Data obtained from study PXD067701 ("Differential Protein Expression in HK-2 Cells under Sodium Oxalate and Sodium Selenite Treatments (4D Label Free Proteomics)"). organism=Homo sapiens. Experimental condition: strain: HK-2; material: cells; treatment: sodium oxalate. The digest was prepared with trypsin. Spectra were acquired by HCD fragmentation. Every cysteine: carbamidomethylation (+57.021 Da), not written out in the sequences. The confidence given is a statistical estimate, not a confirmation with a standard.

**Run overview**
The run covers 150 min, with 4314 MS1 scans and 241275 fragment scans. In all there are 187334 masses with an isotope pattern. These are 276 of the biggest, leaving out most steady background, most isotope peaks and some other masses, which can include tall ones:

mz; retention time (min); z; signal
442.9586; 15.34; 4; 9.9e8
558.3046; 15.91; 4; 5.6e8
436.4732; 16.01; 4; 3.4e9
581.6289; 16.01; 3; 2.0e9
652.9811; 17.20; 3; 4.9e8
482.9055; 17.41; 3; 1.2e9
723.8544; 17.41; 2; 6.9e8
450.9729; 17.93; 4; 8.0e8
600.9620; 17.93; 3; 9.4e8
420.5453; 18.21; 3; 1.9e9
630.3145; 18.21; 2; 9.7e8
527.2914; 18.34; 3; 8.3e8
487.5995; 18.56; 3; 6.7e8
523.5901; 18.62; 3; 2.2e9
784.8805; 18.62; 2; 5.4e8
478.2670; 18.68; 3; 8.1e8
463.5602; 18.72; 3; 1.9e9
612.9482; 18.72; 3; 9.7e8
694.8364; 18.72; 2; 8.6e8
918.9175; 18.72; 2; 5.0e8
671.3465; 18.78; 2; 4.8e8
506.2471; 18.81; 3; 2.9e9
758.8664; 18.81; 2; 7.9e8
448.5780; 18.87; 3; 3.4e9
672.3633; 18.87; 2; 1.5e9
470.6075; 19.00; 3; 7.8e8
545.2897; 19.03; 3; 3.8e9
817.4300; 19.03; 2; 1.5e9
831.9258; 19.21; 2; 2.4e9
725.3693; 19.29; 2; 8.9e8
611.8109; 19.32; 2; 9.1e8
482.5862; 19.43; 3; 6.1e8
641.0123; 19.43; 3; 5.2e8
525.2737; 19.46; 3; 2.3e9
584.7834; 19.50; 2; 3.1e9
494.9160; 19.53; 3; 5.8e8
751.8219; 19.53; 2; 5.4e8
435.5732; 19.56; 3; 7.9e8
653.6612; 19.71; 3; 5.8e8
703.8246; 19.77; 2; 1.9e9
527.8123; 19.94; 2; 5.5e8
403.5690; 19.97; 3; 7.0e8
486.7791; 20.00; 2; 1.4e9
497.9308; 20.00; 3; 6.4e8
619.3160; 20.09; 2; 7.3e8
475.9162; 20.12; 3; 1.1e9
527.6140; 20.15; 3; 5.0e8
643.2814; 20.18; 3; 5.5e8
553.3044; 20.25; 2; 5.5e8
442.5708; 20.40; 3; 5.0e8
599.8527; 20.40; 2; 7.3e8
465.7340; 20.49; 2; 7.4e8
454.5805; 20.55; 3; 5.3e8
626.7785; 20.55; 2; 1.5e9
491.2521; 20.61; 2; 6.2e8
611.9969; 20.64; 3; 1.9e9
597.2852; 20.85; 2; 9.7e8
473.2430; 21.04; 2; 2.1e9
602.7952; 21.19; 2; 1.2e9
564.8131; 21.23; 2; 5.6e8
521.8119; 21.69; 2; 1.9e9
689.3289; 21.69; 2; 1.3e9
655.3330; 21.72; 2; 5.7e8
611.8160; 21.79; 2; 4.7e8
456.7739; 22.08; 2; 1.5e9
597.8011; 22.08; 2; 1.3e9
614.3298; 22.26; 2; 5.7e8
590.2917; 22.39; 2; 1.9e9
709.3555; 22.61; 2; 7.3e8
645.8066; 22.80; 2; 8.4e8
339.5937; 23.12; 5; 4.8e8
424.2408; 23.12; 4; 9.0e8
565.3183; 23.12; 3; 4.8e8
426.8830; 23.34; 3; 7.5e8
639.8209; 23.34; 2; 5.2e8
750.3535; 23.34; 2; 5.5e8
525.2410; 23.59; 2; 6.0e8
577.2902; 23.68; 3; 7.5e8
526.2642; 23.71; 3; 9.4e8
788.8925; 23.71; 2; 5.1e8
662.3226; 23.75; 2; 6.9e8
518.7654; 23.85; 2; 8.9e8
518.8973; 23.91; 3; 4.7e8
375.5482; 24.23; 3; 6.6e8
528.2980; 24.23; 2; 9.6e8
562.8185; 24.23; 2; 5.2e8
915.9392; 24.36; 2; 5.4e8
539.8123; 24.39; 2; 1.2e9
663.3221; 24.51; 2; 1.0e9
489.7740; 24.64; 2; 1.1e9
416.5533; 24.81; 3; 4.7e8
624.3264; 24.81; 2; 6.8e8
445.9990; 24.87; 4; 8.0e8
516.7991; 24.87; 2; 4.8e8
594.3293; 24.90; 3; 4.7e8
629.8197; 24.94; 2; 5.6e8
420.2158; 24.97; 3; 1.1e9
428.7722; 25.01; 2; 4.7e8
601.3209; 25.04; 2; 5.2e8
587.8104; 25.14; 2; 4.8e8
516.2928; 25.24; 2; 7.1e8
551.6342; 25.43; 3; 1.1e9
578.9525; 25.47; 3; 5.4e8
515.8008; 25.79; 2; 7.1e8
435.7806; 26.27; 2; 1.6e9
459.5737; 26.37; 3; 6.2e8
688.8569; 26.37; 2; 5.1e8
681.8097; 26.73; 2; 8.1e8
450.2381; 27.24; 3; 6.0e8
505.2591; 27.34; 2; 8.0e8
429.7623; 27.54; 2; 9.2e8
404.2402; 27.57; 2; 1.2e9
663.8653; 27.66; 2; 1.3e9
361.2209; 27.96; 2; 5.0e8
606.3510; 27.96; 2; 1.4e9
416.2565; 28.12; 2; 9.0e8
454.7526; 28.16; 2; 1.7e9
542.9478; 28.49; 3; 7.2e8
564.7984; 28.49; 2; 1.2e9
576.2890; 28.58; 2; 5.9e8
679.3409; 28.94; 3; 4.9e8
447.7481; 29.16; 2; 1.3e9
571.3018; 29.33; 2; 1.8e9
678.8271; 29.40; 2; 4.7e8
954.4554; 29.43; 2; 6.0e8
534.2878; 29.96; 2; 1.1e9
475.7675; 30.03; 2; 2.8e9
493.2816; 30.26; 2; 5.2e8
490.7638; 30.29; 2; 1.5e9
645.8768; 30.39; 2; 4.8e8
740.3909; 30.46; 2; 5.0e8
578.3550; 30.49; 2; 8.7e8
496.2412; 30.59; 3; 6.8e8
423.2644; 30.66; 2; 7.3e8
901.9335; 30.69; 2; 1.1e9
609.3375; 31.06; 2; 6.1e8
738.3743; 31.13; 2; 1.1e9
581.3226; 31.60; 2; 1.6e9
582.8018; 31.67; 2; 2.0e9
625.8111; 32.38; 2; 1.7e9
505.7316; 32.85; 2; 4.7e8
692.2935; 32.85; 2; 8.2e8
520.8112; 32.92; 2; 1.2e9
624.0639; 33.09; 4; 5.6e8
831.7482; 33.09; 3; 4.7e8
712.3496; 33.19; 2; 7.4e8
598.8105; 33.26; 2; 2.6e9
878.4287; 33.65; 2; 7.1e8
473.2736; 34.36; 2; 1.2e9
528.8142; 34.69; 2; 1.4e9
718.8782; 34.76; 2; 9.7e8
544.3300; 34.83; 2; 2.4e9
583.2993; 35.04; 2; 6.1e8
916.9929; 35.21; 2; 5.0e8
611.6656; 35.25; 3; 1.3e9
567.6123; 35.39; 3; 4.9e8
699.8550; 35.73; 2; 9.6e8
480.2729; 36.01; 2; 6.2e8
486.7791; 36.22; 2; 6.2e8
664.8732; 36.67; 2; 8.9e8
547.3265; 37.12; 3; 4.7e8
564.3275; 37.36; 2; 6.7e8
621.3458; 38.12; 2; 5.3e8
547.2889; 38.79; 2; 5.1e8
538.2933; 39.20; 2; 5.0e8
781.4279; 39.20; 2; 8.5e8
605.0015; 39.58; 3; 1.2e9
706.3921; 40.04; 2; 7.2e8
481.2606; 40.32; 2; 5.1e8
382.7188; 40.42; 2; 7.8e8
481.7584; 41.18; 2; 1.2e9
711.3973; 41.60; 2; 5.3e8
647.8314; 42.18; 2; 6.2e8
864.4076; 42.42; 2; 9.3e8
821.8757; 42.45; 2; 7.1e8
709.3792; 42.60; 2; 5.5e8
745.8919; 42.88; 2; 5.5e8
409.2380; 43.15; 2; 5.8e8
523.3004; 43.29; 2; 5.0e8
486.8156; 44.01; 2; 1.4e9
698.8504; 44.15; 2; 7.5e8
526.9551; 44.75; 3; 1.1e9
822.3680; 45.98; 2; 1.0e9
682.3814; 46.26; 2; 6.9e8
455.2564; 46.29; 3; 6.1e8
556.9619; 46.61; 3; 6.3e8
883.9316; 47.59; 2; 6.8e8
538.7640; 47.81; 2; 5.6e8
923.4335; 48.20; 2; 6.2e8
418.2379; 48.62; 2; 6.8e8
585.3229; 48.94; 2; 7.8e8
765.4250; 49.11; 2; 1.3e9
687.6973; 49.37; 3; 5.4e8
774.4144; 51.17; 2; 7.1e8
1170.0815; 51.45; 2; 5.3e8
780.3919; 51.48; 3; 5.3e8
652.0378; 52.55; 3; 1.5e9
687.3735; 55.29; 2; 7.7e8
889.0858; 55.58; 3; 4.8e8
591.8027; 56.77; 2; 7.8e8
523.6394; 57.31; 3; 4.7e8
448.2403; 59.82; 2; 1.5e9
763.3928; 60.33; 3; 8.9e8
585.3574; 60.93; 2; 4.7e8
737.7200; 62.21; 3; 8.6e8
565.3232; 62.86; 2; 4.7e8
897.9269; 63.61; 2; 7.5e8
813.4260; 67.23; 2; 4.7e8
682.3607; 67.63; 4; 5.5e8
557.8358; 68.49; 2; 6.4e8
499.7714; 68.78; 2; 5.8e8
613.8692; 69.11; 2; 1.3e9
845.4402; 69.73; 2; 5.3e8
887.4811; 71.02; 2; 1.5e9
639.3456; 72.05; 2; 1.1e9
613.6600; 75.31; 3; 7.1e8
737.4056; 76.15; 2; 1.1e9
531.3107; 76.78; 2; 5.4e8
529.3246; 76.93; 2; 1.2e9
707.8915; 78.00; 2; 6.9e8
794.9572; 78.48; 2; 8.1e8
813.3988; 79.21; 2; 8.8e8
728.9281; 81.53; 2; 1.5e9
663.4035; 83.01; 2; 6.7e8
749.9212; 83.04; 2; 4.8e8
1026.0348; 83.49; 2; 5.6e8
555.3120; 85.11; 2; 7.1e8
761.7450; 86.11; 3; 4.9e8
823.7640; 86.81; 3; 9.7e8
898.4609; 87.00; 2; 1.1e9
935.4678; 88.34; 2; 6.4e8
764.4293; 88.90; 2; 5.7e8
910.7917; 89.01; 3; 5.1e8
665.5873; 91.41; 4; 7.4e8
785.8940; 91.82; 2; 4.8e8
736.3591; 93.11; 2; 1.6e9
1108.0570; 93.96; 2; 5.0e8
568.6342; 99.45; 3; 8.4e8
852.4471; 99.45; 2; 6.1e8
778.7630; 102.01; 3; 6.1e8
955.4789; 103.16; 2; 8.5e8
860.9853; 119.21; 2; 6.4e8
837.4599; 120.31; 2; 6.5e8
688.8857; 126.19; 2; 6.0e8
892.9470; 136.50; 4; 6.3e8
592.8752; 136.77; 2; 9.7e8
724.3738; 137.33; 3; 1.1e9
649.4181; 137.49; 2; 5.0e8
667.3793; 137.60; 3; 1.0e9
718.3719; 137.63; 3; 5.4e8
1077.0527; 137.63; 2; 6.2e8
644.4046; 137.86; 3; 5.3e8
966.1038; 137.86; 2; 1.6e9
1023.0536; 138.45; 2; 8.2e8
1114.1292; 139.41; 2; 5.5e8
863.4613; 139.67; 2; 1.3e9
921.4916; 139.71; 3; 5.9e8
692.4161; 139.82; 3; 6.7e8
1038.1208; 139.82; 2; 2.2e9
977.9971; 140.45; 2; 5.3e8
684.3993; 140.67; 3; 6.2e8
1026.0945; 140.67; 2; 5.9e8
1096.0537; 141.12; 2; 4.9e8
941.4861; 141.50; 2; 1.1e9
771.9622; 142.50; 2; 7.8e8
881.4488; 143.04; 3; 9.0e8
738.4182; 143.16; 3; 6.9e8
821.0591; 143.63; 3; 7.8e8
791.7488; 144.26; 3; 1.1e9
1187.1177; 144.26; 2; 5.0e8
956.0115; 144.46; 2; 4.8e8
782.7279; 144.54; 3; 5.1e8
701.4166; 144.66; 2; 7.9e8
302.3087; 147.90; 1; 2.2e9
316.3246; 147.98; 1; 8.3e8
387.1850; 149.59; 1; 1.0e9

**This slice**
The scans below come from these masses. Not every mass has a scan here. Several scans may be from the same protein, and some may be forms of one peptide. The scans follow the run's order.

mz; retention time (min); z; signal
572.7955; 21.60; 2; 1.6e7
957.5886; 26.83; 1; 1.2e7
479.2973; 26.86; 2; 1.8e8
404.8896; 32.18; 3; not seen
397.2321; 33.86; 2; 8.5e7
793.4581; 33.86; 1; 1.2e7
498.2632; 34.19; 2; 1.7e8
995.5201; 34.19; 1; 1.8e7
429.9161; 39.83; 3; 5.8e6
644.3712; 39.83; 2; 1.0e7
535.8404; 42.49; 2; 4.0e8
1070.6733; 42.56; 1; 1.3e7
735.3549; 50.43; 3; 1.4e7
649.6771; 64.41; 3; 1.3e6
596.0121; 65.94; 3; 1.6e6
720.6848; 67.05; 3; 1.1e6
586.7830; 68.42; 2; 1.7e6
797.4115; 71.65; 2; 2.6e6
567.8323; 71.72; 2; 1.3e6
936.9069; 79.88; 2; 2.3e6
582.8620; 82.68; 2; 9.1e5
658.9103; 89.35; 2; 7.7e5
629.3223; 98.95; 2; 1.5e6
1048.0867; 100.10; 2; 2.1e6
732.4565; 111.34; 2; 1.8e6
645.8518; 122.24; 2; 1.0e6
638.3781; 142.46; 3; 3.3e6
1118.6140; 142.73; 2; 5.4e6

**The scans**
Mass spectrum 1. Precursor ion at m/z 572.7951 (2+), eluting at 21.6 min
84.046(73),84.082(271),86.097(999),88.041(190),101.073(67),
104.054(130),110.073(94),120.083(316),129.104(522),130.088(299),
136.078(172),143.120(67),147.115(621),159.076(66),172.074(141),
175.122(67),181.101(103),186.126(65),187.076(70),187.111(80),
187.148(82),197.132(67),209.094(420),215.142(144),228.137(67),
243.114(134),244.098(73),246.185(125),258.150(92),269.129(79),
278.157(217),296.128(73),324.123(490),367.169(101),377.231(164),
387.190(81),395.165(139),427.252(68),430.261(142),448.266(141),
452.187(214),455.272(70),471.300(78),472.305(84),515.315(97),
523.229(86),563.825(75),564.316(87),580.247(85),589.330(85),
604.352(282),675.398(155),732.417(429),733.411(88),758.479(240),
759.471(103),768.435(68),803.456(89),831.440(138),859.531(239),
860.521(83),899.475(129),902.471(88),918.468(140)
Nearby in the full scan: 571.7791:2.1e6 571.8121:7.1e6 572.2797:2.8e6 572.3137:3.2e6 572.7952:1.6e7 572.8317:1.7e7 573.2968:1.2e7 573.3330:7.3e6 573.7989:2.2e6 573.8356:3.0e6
Peak annotations:
m/z 147.12: y1+ +K
m/z 278.16: y2+ +M
m/z 377.23: y3+ +V
m/z 448.27: y4+ +A
m/z 604.35: y6+ +GV
m/z 675.40: y7+ +A
m/z 732.42: y8+ +G
m/z 803.46: y9+ +A
m/z 129.10: y1-H2O+
m/z 130.09: y1-NH3+
m/z 209.09: b2-H2O+
m/z 324.12: b3-H2O+
m/z 395.17: b4-H2O+
m/z 452.19: b5-H2O+
m/z 523.23: b6-H2O+
m/z 580.25: b7-H2O+
m/z 228.14: internal AGV
m/z 244.10: internal DAG
m/z 84.05: imm(E-H2O)
m/z 84.08: imm(K-NH3)
m/z 88.04: imm(D)
m/z 104.05: imm(M)
Proposed peptide: EPDAGAGVAVMK
Chance of being right: 0.99

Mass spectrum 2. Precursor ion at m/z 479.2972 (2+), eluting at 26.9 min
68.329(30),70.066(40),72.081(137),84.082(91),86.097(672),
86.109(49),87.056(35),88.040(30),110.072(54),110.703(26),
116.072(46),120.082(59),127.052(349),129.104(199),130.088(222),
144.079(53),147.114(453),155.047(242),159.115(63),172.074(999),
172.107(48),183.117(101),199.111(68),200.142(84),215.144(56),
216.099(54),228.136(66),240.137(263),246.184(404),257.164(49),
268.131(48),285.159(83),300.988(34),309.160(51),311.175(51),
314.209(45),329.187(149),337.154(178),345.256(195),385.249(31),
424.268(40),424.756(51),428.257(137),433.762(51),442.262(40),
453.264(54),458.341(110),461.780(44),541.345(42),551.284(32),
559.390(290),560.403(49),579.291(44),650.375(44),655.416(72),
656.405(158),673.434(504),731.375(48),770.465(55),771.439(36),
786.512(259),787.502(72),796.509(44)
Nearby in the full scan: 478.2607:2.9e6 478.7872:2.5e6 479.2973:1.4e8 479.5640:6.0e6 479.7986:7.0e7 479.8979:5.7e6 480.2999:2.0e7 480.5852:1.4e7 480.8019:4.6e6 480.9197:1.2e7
Peak annotations:
m/z 147.11: y1+ +K
m/z 246.18: y2+ +V
m/z 345.26: y3+ +V
m/z 458.34: y4+ +L
m/z 559.39: y5+ +T
m/z 673.43: y6+ +N
m/z 786.51: y7+ +L
m/z 172.07: b2+ +GN
m/z 285.16: b3+ +L
m/z 129.10: y1-H2O+
m/z 130.09: y1-NH3+
m/z 655.42: y6-H2O+
m/z 656.41: y6-NH3+
m/z 385.25: y7-NH3++
m/z 442.26: y8-NH3++
m/z 155.05: b2-NH3+
m/z 268.13: b3-NH3+
m/z 144.08: a2+
m/z 257.16: a3+
m/z 200.14: internal NL-CO
m/z 215.14: internal TL
m/z 216.10: internal NT
m/z 228.14: internal NL
m/z 311.18: internal LNT-H2O
m/z 314.21: internal TLV
m/z 329.19: internal LNT
m/z 428.26: internal NTLV
m/z 72.08: imm(V)
m/z 84.08: imm(K-NH3)
m/z 86.10: imm(L/I)
m/z 87.06: imm(N)
Proposed peptide: GNLNTLVVK
Chance of being right: 0.99

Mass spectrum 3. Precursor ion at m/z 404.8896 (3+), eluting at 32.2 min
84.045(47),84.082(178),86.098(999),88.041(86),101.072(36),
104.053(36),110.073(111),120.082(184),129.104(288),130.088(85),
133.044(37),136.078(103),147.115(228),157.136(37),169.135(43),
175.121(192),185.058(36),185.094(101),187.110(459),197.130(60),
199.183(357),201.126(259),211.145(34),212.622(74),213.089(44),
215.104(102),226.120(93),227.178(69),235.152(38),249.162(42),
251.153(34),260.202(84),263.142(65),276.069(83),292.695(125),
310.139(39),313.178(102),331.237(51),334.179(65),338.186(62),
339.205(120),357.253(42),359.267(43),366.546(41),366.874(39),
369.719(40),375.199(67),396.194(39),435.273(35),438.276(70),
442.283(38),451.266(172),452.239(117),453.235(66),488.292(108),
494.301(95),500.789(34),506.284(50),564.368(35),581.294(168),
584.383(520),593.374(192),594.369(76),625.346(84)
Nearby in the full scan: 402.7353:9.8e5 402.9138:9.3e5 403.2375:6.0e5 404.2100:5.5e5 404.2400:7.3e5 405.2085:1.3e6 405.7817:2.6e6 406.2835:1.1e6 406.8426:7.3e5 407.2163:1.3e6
Peak annotations:
m/z 175.12: y1+ +R
m/z 375.20: y3+ +AE
m/z 488.29: y4+ +L
m/z 625.35: y5+ +H
m/z 313.18: y5++
m/z 369.72: y6++ +I
m/z 500.79: y8++ +VY
m/z 366.55: y9+++ +P
m/z 213.09: b2+ +DP
m/z 88.04: a1+
m/z 185.09: a2+
m/z 435.27: internal IHLA
m/z 84.05: imm(E-H2O)
m/z 86.10: imm(L/I)
m/z 110.07: imm(H)
m/z 136.08: imm(Y)
Proposed peptide: DPVYIHLAER
Chance of being right: 0.70
Close rivals: none of these 0.30

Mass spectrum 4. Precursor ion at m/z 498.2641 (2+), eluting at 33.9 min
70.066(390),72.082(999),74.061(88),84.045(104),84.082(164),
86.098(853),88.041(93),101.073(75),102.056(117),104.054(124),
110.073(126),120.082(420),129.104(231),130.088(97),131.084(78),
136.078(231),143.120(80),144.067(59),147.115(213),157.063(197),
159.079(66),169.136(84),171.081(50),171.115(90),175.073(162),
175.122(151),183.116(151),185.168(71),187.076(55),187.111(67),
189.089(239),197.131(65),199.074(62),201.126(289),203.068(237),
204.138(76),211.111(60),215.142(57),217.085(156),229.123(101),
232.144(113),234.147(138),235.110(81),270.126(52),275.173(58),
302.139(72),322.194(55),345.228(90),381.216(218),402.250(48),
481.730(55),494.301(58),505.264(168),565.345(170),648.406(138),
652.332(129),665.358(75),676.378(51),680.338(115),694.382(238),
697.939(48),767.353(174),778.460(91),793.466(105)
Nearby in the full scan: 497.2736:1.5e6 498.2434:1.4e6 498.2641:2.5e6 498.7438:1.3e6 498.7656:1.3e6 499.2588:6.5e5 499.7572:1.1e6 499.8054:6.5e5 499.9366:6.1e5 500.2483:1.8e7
Peak annotations:
m/z 147.12: y1+ +K
m/z 234.15: y2+ +S
m/z 381.22: y3+ +F
m/z 494.30: y4+ +I
m/z 565.35: y5+ +A
m/z 694.38: y6+ +E
m/z 793.47: y7+ +V
m/z 203.07: b2+ +SD
m/z 302.14: b3+ +V
m/z 129.10: y1-H2O+
m/z 130.09: y1-NH3+
m/z 676.38: y6-H2O+
m/z 175.07: a2+
m/z 201.13: internal VE-CO
m/z 211.11: internal VE-H2O
m/z 229.12: internal VE
m/z 235.11: internal FS
m/z 72.08: imm(V)
m/z 84.05: imm(E-H2O)
m/z 84.08: imm(K-NH3)
m/z 86.10: imm(L/I)
m/z 88.04: imm(D)
m/z 102.06: imm(E)
m/z 120.08: imm(F)
Proposed peptide: SDVEAIFSK
Chance of being right: 0.99

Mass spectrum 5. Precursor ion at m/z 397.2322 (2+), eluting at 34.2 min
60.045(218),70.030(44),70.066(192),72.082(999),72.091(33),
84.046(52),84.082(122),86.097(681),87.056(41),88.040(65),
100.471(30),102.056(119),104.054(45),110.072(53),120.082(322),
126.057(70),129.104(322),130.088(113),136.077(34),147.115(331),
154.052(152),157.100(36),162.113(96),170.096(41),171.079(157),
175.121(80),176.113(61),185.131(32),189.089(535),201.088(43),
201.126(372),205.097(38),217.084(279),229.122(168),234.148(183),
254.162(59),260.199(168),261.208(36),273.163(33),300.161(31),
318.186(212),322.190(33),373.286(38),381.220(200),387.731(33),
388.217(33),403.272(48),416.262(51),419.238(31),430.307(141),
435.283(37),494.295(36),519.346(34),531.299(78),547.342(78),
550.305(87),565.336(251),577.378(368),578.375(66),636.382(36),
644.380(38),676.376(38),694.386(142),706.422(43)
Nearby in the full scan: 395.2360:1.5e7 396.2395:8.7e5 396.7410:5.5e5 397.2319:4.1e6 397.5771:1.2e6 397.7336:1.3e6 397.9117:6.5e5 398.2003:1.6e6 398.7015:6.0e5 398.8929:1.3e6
Against scan 4, the neutral mass is about 202.06 Da lighter. The peaks in common include that scan's y1+, y2+, y3+, y5+ and y6+.
Peak annotations:
m/z 147.12: y1+ +K
m/z 234.15: y2+ +S
m/z 381.22: y3+ +F
m/z 565.34: y5+ +AI
m/z 694.39: y6+ +E
m/z 229.12: b2+ +VE
m/z 300.16: b3+ +A
m/z 129.10: y1-H2O+
m/z 130.09: y1-NH3+
m/z 676.38: y6-H2O+
m/z 201.13: a2+
m/z 185.13: internal AI
m/z 201.09: internal EA
m/z 60.05: imm(S)
m/z 72.08: imm(V)
m/z 84.05: imm(E-H2O)
m/z 84.08: imm(K-NH3)
m/z 86.10: imm(L/I)
m/z 102.06: imm(E)
m/z 120.08: imm(F)
Proposed peptide: VEAIFSK
Chance of being right: 0.99

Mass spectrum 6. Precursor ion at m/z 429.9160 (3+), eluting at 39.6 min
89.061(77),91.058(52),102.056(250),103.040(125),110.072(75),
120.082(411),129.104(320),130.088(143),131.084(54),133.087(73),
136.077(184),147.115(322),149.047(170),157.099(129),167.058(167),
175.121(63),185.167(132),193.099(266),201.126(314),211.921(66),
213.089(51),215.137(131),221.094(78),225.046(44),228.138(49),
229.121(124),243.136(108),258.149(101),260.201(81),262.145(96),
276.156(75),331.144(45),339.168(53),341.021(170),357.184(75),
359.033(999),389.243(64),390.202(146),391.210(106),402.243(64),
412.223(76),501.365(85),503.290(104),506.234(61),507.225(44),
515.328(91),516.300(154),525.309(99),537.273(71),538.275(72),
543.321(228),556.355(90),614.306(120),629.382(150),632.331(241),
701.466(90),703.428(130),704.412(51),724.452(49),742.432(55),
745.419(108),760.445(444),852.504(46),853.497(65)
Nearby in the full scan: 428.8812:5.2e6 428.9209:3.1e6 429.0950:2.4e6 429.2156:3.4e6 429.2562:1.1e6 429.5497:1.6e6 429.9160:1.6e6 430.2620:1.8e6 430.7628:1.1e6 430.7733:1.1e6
Peak annotations:
m/z 147.12: y1+ +K
m/z 276.16: y2+ +E
m/z 389.24: y3+ +L
m/z 503.29: y4+ +N
m/z 632.33: y5+ +E
m/z 745.42: y6+ +L
m/z 543.32: b5+
m/z 129.10: y1-H2O+
m/z 130.09: y1-NH3+
m/z 258.15: y2-H2O+
m/z 412.22: b4-H2O+
m/z 525.31: b5-H2O+
m/z 515.33: a5+
m/z 357.18: internal LEN
m/z 102.06: imm(E)
Proposed peptide: KVDSLLENLEK
Chance of being right: 0.99

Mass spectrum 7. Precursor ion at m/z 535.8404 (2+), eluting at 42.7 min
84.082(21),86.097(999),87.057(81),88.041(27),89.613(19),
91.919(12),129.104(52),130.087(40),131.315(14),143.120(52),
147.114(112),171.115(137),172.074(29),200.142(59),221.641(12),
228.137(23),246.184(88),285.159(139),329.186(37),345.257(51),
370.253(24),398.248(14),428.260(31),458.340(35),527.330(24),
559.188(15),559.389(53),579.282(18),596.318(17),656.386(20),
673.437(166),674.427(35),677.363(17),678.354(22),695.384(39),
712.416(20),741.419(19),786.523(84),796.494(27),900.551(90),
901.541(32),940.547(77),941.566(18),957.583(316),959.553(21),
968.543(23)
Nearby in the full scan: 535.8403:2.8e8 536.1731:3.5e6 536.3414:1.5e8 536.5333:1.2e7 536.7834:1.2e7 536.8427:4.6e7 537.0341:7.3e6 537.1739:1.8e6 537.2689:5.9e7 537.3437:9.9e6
Relative to scan 2, the neutral mass is about 113.09 Da heavier. The peaks in common include that scan's y1+, y2+, y3+, y4+, y5+, y6+ and y7+. Shifted by that mass: that scan's b2+ to 285.16 (b3+ here), b3+ to 398.25 (b4+ here).
Peak annotations:
m/z 147.11: y1+ +K
m/z 246.18: y2+ +V
m/z 345.26: y3+ +V
m/z 458.34: y4+ +L
m/z 559.39: y5+ +T
m/z 673.44: y6+ +N
m/z 786.52: y7+ +L
m/z 900.55: y8+ +N
m/z 957.58: y9+ +G
m/z 171.12: b2+ +IG
m/z 285.16: b3+ +N
m/z 398.25: b4+ +L
m/z 129.10: y1-H2O+
m/z 130.09: y1-NH3+
m/z 940.55: y9-NH3+
m/z 596.32: b6-NH3+
m/z 143.12: a2+
m/z 370.25: a4+
m/z 527.33: parent-NH3++
m/z 172.07: internal GN
m/z 200.14: internal NL-CO
m/z 228.14: internal NL
m/z 329.19: internal LNT
m/z 84.08: imm(K-NH3)
m/z 86.10: imm(L/I)
m/z 87.06: imm(N)
Proposed peptide: IGNLNTLVVK
Chance of being right: 0.99

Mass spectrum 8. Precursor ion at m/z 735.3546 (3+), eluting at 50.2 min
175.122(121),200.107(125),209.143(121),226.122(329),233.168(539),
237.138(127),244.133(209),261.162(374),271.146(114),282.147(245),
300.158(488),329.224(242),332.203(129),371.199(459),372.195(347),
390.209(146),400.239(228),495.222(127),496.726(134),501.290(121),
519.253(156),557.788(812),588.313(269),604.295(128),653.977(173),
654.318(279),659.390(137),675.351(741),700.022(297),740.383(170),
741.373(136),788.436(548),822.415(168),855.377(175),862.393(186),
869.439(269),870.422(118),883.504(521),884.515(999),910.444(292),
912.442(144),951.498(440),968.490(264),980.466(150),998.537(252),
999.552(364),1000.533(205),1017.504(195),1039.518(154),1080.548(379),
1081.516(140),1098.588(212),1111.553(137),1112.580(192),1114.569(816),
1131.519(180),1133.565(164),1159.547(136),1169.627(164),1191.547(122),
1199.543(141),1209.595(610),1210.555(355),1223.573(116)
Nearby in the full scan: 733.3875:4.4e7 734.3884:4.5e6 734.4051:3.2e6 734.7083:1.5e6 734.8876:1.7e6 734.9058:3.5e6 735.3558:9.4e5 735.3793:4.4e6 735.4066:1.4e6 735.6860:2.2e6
Peak annotations: no ion series assigned
Proposed peptide: not identified

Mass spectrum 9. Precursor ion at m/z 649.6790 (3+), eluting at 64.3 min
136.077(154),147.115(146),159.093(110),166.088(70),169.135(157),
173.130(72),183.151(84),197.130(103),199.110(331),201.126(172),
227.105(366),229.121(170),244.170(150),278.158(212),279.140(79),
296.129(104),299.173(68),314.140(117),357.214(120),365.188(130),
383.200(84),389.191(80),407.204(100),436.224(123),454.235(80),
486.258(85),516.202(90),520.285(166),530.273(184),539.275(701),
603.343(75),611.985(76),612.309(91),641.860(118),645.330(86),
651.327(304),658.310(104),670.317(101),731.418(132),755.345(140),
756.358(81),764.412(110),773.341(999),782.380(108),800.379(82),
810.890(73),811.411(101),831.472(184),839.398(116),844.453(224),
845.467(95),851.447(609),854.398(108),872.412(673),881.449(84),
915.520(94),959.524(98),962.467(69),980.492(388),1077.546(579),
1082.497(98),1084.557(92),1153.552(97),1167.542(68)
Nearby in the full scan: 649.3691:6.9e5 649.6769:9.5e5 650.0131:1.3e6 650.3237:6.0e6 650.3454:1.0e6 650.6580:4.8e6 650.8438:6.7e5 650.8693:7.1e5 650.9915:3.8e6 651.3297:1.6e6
Peak annotations:
m/z 147.12: y1+ +K
m/z 244.17: y2+ +P
m/z 645.33: y6+
m/z 782.38: y7+ +H
m/z 839.40: y8+ +G
m/z 1082.50: y10+ +GW
m/z 1153.55: y11+ +A
m/z 670.32: y12++ +W
m/z 279.14: y5-NH3++
m/z 810.89: y15-NH3++
m/z 183.15: a2+
m/z 159.09: imm(W)
Proposed peptide: IPVQAVWAGWGHASENPK
Chance of being right: 0.90

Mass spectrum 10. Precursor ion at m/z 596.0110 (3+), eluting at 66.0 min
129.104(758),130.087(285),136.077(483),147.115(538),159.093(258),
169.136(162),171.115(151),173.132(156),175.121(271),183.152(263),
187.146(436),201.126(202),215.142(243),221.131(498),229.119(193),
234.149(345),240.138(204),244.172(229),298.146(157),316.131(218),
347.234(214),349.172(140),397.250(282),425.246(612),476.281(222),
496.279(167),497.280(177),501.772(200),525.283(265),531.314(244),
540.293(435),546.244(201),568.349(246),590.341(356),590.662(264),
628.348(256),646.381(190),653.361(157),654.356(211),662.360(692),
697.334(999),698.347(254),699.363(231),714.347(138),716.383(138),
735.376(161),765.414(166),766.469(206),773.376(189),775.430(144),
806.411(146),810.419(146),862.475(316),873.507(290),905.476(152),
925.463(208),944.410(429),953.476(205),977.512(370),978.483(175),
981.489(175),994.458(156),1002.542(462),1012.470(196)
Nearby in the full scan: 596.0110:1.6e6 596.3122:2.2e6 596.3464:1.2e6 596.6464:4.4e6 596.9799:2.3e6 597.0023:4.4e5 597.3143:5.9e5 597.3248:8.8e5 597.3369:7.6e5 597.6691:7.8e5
Peak annotations:
m/z 147.12: y1+ +K
m/z 646.38: y5+
m/z 873.51: y7+ +NL
m/z 1002.54: y8+ +E
m/z 501.77: y8++
m/z 765.41: y13++
m/z 129.10: y1-H2O+
m/z 130.09: y1-NH3+
m/z 240.14: b2-NH3+
m/z 653.36: b6-H2O+
m/z 654.36: b6-NH3+
Proposed peptide: QKVDSLLENLEKIEK
Chance of being right: 0.90

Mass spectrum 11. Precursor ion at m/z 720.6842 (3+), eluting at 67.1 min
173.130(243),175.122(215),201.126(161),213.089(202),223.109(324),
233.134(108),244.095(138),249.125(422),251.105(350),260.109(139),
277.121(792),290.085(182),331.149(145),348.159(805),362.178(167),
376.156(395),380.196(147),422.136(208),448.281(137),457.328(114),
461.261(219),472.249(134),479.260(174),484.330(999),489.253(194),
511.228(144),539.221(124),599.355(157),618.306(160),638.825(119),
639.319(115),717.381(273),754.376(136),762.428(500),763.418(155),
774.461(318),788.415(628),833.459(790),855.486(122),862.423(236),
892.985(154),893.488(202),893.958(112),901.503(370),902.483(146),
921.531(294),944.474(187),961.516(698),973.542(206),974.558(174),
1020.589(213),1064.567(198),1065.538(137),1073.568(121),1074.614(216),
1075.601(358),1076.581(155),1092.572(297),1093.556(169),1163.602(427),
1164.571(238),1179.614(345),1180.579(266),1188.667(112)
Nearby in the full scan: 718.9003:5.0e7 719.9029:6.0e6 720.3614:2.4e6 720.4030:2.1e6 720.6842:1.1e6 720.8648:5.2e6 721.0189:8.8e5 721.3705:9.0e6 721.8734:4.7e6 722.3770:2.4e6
Peak annotations:
m/z 175.12: y1+ +R
m/z 862.42: y7+
m/z 754.38: b7+
Proposed peptide: SHESLLSPCSTVECLDLGR
Chance of being right: 0.60
Close rivals: none of these 0.40

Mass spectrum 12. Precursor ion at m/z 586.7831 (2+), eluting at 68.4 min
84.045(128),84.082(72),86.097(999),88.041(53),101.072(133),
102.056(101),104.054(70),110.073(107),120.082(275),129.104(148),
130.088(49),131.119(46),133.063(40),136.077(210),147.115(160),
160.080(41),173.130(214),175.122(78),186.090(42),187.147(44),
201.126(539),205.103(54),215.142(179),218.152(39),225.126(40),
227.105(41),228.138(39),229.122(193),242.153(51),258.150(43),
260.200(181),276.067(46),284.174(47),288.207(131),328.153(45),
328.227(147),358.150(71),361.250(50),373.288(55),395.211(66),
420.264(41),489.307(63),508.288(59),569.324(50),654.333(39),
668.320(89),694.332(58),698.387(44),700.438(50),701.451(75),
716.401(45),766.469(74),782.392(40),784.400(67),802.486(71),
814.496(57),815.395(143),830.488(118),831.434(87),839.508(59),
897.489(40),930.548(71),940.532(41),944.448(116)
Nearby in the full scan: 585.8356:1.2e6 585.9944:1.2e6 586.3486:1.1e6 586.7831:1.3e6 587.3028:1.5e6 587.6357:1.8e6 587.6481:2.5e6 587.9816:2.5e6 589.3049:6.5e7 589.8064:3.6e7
Peak annotations:
m/z 175.12: y1+ +R
m/z 395.21: y3+ +YG
m/z 508.29: y4+ +L
m/z 668.32: y5+ +C
m/z 815.40: y6+ +F
m/z 944.45: y7+ +E
m/z 229.12: b2+ +DL
m/z 88.04: a1+
m/z 201.13: a2+
m/z 84.05: imm(E-H2O)
m/z 86.10: imm(L/I)
m/z 102.06: imm(E)
m/z 120.08: imm(F)
m/z 136.08: imm(Y)
Proposed peptide: DLEFCLYGR
Chance of being right: 0.90

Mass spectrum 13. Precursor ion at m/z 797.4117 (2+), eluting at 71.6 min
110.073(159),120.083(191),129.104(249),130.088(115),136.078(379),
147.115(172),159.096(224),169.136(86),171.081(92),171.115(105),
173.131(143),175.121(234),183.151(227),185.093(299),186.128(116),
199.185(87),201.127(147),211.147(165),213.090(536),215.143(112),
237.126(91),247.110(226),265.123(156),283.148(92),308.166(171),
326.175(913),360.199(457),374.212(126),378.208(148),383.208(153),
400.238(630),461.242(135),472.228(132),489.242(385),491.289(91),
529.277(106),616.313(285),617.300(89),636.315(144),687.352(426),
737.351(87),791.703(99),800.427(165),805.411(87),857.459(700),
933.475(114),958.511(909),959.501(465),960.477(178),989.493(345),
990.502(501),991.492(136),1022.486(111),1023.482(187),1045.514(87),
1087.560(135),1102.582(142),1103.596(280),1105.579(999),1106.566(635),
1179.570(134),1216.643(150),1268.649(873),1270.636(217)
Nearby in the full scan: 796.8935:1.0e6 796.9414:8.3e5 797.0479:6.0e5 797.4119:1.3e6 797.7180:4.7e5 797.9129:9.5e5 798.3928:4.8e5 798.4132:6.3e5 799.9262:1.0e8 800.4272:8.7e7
Peak annotations:
m/z 175.12: y1+ +R
m/z 400.24: y4+ +PGA
m/z 529.28: y5+ +E
m/z 616.31: y6+ +S
m/z 687.35: y7+ +A
m/z 857.46: y9+ +GL
m/z 958.51: y10+ +T
m/z 1105.58: y11+ +F
m/z 1268.65: y12+ +Y
m/z 213.09: b2+ +DP
m/z 326.18: b3+ +I
m/z 489.24: b4+ +Y
m/z 636.32: b5+ +F
m/z 383.21: y4-NH3+
m/z 1087.56: y11-H2O+
m/z 308.17: b3-H2O+
m/z 185.09: a2+
m/z 171.12: internal GL
m/z 183.15: internal PI-CO
m/z 211.15: internal PI
m/z 374.21: internal PIY
m/z 120.08: imm(F)
m/z 136.08: imm(Y)
Proposed peptide: DPIYFTGLASEPGAR
Chance of being right: 0.99

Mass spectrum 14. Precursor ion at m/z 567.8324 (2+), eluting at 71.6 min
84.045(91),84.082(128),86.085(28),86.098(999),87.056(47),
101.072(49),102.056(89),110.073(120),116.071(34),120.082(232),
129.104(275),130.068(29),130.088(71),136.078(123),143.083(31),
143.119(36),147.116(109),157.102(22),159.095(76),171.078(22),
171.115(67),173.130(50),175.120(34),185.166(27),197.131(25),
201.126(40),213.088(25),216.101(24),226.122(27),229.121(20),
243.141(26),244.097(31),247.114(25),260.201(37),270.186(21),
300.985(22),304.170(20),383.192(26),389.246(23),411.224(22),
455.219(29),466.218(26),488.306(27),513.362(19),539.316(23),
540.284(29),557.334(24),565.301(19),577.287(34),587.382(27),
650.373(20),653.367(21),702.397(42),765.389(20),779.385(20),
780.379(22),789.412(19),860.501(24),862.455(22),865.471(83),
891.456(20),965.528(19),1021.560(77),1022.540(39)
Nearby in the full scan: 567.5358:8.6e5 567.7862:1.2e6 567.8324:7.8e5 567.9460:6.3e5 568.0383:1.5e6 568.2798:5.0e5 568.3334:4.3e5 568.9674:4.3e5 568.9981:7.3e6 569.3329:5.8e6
Peak annotations:
m/z 147.12: y1+ +K
m/z 260.20: y2+ +L
m/z 389.25: y3+ +E
m/z 488.31: y4+ +V
m/z 587.38: y5+ +V
m/z 702.40: y6+ +D
m/z 865.47: y7+ +Y
m/z 1021.56: y9+ +GV
m/z 171.12: b2+ +IG
m/z 270.19: b3+ +V
m/z 129.10: y1-H2O+
m/z 130.09: y1-NH3+
m/z 143.12: a2+
m/z 201.13: internal VE-CO
m/z 229.12: internal VE
m/z 84.05: imm(E-H2O)
m/z 84.08: imm(K-NH3)
m/z 86.10: imm(L/I)
m/z 102.06: imm(E)
m/z 136.08: imm(Y)
Proposed peptide: IGVYDVVELK
Chance of being right: 0.99

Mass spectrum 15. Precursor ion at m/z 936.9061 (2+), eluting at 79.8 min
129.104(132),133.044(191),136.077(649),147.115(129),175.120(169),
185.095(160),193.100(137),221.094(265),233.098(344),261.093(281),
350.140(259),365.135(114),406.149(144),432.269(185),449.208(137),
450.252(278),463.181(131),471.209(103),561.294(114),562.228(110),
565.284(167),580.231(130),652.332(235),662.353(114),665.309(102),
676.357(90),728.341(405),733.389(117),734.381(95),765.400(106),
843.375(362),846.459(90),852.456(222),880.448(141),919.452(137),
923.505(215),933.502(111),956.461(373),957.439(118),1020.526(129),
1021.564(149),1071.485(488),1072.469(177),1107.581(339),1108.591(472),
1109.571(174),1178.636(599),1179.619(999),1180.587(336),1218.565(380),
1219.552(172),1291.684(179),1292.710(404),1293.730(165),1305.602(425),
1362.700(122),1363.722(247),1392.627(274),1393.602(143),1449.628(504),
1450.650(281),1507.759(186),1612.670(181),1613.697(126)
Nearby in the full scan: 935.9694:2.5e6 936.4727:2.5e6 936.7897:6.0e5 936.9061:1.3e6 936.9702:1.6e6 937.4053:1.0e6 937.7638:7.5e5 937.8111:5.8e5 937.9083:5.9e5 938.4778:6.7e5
Peak annotations:
m/z 175.12: y1+ +R
m/z 450.25: y3+ +FQ
m/z 565.28: y4+ +D
m/z 728.34: y5+ +Y
m/z 843.38: y6+ +D
m/z 956.46: y7+ +L
m/z 1071.49: y8+ +D
m/z 1218.57: y9+ +F
m/z 1305.60: y10+ +S
m/z 1392.63: y11+ +S
m/z 1449.63: y12+ +G
m/z 261.09: b2+ +EM
m/z 406.15: b3-H2O+
m/z 233.10: a2+
m/z 350.14: internal SFD
m/z 136.08: imm(Y)
Proposed peptide: EMYGSSFDLDYDFQR
Chance of being right: 0.99

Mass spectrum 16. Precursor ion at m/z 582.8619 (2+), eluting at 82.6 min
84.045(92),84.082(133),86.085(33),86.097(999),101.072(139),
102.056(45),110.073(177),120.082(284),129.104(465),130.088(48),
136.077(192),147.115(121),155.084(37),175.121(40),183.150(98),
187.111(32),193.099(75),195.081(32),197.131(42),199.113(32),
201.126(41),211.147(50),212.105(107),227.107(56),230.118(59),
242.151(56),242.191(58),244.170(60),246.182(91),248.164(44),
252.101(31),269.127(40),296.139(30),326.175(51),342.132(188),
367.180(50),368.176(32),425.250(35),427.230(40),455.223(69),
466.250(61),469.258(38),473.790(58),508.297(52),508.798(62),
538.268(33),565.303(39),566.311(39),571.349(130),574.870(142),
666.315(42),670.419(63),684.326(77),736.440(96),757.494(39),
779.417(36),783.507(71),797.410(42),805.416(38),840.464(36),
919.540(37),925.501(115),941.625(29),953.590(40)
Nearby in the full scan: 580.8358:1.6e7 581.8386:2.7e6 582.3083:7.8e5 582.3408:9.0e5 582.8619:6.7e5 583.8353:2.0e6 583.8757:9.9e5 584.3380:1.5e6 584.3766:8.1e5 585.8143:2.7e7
Peak annotations:
m/z 147.12: y1+ +K
m/z 246.18: y2+ +V
m/z 571.35: y5+ +PLD
m/z 670.42: y6+ +V
m/z 783.51: y7+ +L
m/z 212.11: b2+ +NP
m/z 269.13: b3+ +G
m/z 919.54: b9+
m/z 129.10: y1-H2O+
m/z 130.09: y1-NH3+
m/z 195.08: b2-NH3+
m/z 252.10: b3-NH3+
m/z 326.18: internal PLD
m/z 84.08: imm(K-NH3)
m/z 86.10: imm(L/I)
Proposed peptide: NPGLLVPLDVK
Chance of being right: 0.99

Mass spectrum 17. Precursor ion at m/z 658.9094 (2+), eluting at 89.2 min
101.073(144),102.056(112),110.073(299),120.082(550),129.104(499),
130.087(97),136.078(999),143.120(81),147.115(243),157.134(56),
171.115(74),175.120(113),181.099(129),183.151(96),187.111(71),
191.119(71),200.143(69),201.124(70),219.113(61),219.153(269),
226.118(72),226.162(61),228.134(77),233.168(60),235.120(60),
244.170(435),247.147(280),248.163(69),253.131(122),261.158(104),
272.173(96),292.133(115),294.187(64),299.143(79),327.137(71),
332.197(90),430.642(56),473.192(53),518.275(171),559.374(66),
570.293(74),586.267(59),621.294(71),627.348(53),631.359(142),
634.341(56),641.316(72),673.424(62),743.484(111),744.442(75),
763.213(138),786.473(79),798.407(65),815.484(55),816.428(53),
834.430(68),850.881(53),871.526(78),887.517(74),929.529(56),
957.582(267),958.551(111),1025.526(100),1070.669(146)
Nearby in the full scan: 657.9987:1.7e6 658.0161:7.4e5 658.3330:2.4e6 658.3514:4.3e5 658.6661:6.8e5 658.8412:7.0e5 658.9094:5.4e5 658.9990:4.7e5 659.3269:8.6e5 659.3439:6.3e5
Relative to scan 7, this peptide measures about 246.14 Da heavier. Recurring here: scan 7's y1+, y6+ and y9+.
Peak annotations:
m/z 147.12: y1+ +K
m/z 559.37: y5+
m/z 673.42: y6+ +N
m/z 957.58: y9+ +GNL
m/z 1070.67: y10+ +I
m/z 247.15: b2+ +VF
m/z 129.10: y1-H2O+
m/z 130.09: y1-NH3+
m/z 627.35: b6-NH3+
m/z 219.15: a2+
m/z 120.08: imm(F)
Proposed peptide: VFIGNLNTLVVK
Chance of being right: 0.90

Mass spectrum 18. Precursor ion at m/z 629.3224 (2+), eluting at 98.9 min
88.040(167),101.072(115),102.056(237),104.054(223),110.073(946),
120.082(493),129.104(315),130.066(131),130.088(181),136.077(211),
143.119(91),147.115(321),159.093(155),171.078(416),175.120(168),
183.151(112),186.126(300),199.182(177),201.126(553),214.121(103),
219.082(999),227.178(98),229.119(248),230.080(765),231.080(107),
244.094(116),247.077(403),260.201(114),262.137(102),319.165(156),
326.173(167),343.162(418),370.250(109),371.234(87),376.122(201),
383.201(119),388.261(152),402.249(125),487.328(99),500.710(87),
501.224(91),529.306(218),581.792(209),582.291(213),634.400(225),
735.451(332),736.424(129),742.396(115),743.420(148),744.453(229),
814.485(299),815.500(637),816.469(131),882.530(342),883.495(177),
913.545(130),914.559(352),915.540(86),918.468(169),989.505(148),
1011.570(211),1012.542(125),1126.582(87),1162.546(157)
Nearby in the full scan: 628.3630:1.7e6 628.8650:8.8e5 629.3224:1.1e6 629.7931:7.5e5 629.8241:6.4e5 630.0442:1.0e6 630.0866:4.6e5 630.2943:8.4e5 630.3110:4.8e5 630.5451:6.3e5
Peak annotations:
m/z 147.12: y1+ +K
m/z 260.20: y2+ +L
m/z 388.26: y3+ +Q
m/z 487.33: y4+ +V
m/z 634.40: y5+ +F
m/z 735.45: y6+ +T
m/z 1011.57: y8+ +EF
m/z 247.08: b2+ +DM
m/z 376.12: b3+ +E
m/z 129.10: y1-H2O+
m/z 130.09: y1-NH3+
m/z 370.25: y3-H2O+
m/z 371.23: y3-NH3+
m/z 88.04: a1+
m/z 219.08: a2+
m/z 101.07: imm(Q)
m/z 102.06: imm(E)
m/z 104.05: imm(M)
m/z 120.08: imm(F)
Proposed peptide: DMEFTFVQLK
Chance of being right: 0.99

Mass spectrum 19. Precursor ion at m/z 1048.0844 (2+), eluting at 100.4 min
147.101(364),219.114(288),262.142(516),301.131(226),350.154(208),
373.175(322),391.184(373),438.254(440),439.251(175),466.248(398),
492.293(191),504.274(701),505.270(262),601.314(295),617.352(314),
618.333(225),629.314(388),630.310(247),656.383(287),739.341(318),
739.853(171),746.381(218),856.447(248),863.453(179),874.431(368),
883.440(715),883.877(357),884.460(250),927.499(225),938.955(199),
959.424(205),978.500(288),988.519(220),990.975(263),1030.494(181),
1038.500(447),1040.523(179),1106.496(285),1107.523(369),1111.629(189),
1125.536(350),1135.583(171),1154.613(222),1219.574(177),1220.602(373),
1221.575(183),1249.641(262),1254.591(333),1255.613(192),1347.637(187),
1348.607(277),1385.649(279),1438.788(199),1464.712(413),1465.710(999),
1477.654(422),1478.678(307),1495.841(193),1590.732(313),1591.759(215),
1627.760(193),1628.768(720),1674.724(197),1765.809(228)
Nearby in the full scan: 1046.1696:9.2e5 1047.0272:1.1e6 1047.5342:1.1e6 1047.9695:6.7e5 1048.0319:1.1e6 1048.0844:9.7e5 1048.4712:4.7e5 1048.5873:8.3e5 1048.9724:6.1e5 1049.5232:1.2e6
Peak annotations:
m/z 656.38: y5+
m/z 856.45: y7+ +AE
m/z 927.50: y8+ +A
m/z 1154.61: y10+ +NL
m/z 1495.84: y13+ +LDI
Proposed peptide: MIAGQVLDINLAAEPK(+43.01)VNR
Chance of being right: 0.40
Close rivals: none of these 0.60

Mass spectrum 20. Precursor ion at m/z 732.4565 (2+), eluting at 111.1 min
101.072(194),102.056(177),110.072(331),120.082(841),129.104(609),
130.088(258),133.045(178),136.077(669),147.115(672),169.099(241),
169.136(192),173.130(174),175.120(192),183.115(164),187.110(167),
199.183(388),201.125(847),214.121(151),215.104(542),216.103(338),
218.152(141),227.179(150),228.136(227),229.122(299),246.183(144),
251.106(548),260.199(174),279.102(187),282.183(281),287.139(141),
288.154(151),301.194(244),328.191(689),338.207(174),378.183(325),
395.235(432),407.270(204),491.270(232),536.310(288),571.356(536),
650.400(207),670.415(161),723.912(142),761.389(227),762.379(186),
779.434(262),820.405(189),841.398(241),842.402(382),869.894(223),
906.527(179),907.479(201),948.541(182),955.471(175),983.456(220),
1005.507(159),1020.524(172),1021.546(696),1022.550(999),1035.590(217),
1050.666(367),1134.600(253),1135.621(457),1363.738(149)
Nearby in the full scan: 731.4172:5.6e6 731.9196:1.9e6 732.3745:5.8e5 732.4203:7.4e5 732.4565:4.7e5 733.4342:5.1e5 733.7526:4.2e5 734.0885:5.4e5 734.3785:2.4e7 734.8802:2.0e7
Compared with scan 16, the neutral mass is about 299.19 Da heavier. The peaks in common include that scan's y1+, y2+, y5+ and y6+.
Peak annotations:
m/z 147.12: y1+ +K
m/z 246.18: y2+ +V
m/z 571.36: y5+ +PLD
m/z 670.42: y6+ +V
m/z 1050.67: y10+
m/z 201.13: b2+ +VT
m/z 129.10: y1-H2O+
m/z 130.09: y1-NH3+
m/z 183.12: b2-H2O+
m/z 282.18: b3-H2O+
m/z 173.13: a2+
Proposed peptide: VTVNPGLLVPLDVK
Chance of being right: 0.90

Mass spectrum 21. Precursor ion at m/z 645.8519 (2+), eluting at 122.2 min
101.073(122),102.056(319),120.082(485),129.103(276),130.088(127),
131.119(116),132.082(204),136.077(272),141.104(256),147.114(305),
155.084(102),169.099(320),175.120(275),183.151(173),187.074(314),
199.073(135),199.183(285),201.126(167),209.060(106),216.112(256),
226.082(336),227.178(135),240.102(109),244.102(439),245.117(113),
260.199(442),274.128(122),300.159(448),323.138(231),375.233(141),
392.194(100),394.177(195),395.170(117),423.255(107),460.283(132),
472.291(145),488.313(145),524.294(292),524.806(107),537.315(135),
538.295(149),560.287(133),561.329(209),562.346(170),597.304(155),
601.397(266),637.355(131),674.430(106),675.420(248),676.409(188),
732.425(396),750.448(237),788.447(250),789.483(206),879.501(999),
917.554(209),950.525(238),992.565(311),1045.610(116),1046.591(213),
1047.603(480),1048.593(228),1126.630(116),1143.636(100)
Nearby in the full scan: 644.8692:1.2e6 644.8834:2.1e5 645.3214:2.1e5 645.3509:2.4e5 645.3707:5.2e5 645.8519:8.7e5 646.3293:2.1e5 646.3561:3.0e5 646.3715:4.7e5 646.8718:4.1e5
Peak annotations:
m/z 147.11: y1+ +K
m/z 260.20: y2+ +L
m/z 488.31: y4+ +LD
m/z 601.40: y5+ +L
m/z 732.43: y6+ +M
m/z 879.50: y7+ +F
m/z 950.53: y8+ +A
m/z 1047.60: y9+ +P
m/z 524.29: y9++
m/z 129.10: y1-H2O+
m/z 130.09: y1-NH3+
m/z 1143.64: y10-H2O+
m/z 226.08: b2-H2O+
m/z 323.14: b3-H2O+
m/z 394.18: b4-H2O+
m/z 102.06: a1+
m/z 120.08: imm(F)
Proposed peptide: ENPAFMLLDLK
Chance of being right: 0.99

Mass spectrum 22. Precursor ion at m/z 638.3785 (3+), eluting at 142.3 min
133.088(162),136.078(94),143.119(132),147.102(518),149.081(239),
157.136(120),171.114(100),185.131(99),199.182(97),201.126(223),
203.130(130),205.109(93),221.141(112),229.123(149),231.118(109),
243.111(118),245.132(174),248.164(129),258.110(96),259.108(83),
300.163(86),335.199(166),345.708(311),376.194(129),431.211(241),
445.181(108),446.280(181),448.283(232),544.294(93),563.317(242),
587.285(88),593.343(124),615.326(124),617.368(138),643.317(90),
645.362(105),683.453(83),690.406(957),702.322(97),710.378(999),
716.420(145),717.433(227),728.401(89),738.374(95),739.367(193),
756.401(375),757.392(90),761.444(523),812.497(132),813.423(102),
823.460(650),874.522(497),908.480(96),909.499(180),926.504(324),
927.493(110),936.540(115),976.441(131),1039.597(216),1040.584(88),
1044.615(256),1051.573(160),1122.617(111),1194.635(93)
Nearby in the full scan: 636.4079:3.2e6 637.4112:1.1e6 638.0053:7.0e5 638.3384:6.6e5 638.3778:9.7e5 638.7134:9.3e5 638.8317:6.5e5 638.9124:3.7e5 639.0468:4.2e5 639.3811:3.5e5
Peak annotations:
m/z 446.28: y3+ +WLK
m/z 593.34: y4+ +F
m/z 690.41: y5+ +P
m/z 345.71: y5++
m/z 761.44: y6+ +A
m/z 874.52: y7+ +I
m/z 1044.62: y9+ +GI
m/z 171.11: b2+ +IG
m/z 756.40: b7+
m/z 926.50: b9+ +LG
m/z 1039.60: b10+ +I
m/z 738.37: b7-H2O+
m/z 739.37: b7-NH3+
m/z 908.48: b9-H2O+
m/z 143.12: a2+
m/z 728.40: a7+
m/z 431.21: internal PFW
m/z 544.29: internal PFWL
Proposed peptide: IGLNETQLGIIAPFWLK
Chance of being right: 0.99

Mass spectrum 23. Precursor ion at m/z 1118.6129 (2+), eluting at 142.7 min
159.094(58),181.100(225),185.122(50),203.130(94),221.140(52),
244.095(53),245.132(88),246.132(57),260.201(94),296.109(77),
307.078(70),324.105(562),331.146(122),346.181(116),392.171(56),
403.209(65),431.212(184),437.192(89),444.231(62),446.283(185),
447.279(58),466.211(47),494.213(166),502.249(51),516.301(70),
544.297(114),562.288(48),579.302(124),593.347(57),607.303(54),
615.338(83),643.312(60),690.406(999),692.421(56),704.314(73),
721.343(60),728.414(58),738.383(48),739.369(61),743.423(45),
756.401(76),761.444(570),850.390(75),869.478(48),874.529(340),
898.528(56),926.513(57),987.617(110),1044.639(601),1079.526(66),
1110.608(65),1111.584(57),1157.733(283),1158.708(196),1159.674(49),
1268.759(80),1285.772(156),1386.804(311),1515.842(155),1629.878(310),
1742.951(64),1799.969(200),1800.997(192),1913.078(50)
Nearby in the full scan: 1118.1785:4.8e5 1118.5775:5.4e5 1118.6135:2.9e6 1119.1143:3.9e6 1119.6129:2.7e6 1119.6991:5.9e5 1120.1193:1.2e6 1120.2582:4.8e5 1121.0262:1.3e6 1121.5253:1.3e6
Compared with scan 22, this peptide measures about 323.10 Da heavier. Shared peaks include scan 22's y3+, y4+, y5+, y6+, y7+ and y9+. Shifted by that mass: scan 22's b2+ to 494.21 (b4+ here).
Peak annotations:
m/z 260.20: y2+ +LK
m/z 446.28: y3+ +W
m/z 593.35: y4+ +F
m/z 690.41: y5+ +P
m/z 761.44: y6+ +A
m/z 874.53: y7+ +I
m/z 987.62: y8+ +I
m/z 1044.64: y9+ +G
m/z 1157.73: y10+ +L
m/z 1285.77: y11+ +Q
m/z 1913.08: y17+
m/z 324.11: b2+ +YC
m/z 437.19: b3+ +I
m/z 494.21: b4+ +G
m/z 607.30: b5+ +L
m/z 721.34: b6+ +N
m/z 850.39: b7+ +E
m/z 1268.76: y11-NH3+
m/z 704.31: b6-NH3+
m/z 296.11: a2+
m/z 579.30: a5+
m/z 244.10: internal NE
m/z 245.13: internal PF
m/z 331.15: internal CIG
m/z 431.21: internal PFW
m/z 444.23: internal CIGL
m/z 502.25: internal APFW
m/z 544.30: internal PFWL
m/z 159.09: imm(W)
Proposed peptide: YCIGLNETQLGIIAPFWLK
Chance of being right: 0.99

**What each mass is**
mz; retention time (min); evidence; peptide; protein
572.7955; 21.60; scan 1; EPDAGAGVAVMK; ECI1
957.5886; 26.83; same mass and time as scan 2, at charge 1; GNLNTLVVK; HNRNPC (or a close relative)
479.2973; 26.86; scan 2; GNLNTLVVK; HNRNPC (or a close relative)
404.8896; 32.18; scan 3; DPVYIHLAER (uncertain); ACACA, if the peptide is right
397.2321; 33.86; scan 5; VEAIFSK; HNRNPC (or a close relative)
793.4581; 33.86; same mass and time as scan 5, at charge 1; VEAIFSK; HNRNPC (or a close relative)
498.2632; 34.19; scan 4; SDVEAIFSK; HNRNPC (or a close relative)
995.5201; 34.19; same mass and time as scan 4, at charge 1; SDVEAIFSK; HNRNPC (or a close relative)
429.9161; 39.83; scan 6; KVDSLLENLEK; HNRNPC (or a close relative)
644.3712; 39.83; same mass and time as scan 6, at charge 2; KVDSLLENLEK; HNRNPC (or a close relative)
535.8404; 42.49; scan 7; IGNLNTLVVK; HNRNPC (or a close relative)
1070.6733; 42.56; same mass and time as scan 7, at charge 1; IGNLNTLVVK; HNRNPC (or a close relative)
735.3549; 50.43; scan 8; unassigned; -
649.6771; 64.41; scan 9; IPVQAVWAGWGHASENPK; ACACA (or a close relative)
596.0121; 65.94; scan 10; QKVDSLLENLEKIEK; HNRNPC (or a close relative)
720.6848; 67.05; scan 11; SHESLLSPCSTVECLDLGR (uncertain); RASAL2, if the peptide is right
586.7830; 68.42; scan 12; DLEFCLYGR; SORT1
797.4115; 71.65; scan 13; DPIYFTGLASEPGAR; SORT1
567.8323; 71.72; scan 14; IGVYDVVELK; CPSF7
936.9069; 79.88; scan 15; EMYGSSFDLDYDFQR; a variant or close relative of HNRNPC
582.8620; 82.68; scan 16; NPGLLVPLDVK; KRT80 (or a close relative), a contaminant
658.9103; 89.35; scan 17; VFIGNLNTLVVK; HNRNPC (or a close relative)
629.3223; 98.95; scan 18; DMEFTFVQLK; KRT80 (or a close relative), a contaminant
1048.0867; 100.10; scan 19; MIAGQVLDINLAAEPK(+43.01)VNR (only a guess); HNRNPC, if the peptide is right
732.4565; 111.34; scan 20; VTVNPGLLVPLDVK; KRT80 (or a close relative), a contaminant
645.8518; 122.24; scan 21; ENPAFMLLDLK; DBT
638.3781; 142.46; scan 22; IGLNETQLGIIAPFWLK; ECI1
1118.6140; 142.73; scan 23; YCIGLNETQLGIIAPFWLK; ECI1

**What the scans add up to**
- Scans 1, 22 and 23: 3 peptides of Enoyl-CoA delta isomerase 1, mitochondrial (ECI1, P42126). These scans cover residues 50-61 and 172-190 of its 302 residues.
- Scans 2, 4, 5, 6, 7, 10, 15 and 17: 8 peptides of Heterogeneous nuclear ribonucleoproteins C1/C2 (HNRNPC, P07910) or of its close relatives. Scan 19 may belong here too.
- Scans 12 and 13: 2 peptides of Sortilin (SORT1, Q99523). These scans cover residues 565-579 and 698-706 of its 831 residues.
- Scans 16, 18 and 20: 3 peptides of Keratin, type II cytoskeletal 80 (KRT80, Q6KB66), a common contaminant. These scans cover residues 58-71 and 180-189 of its 452 residues.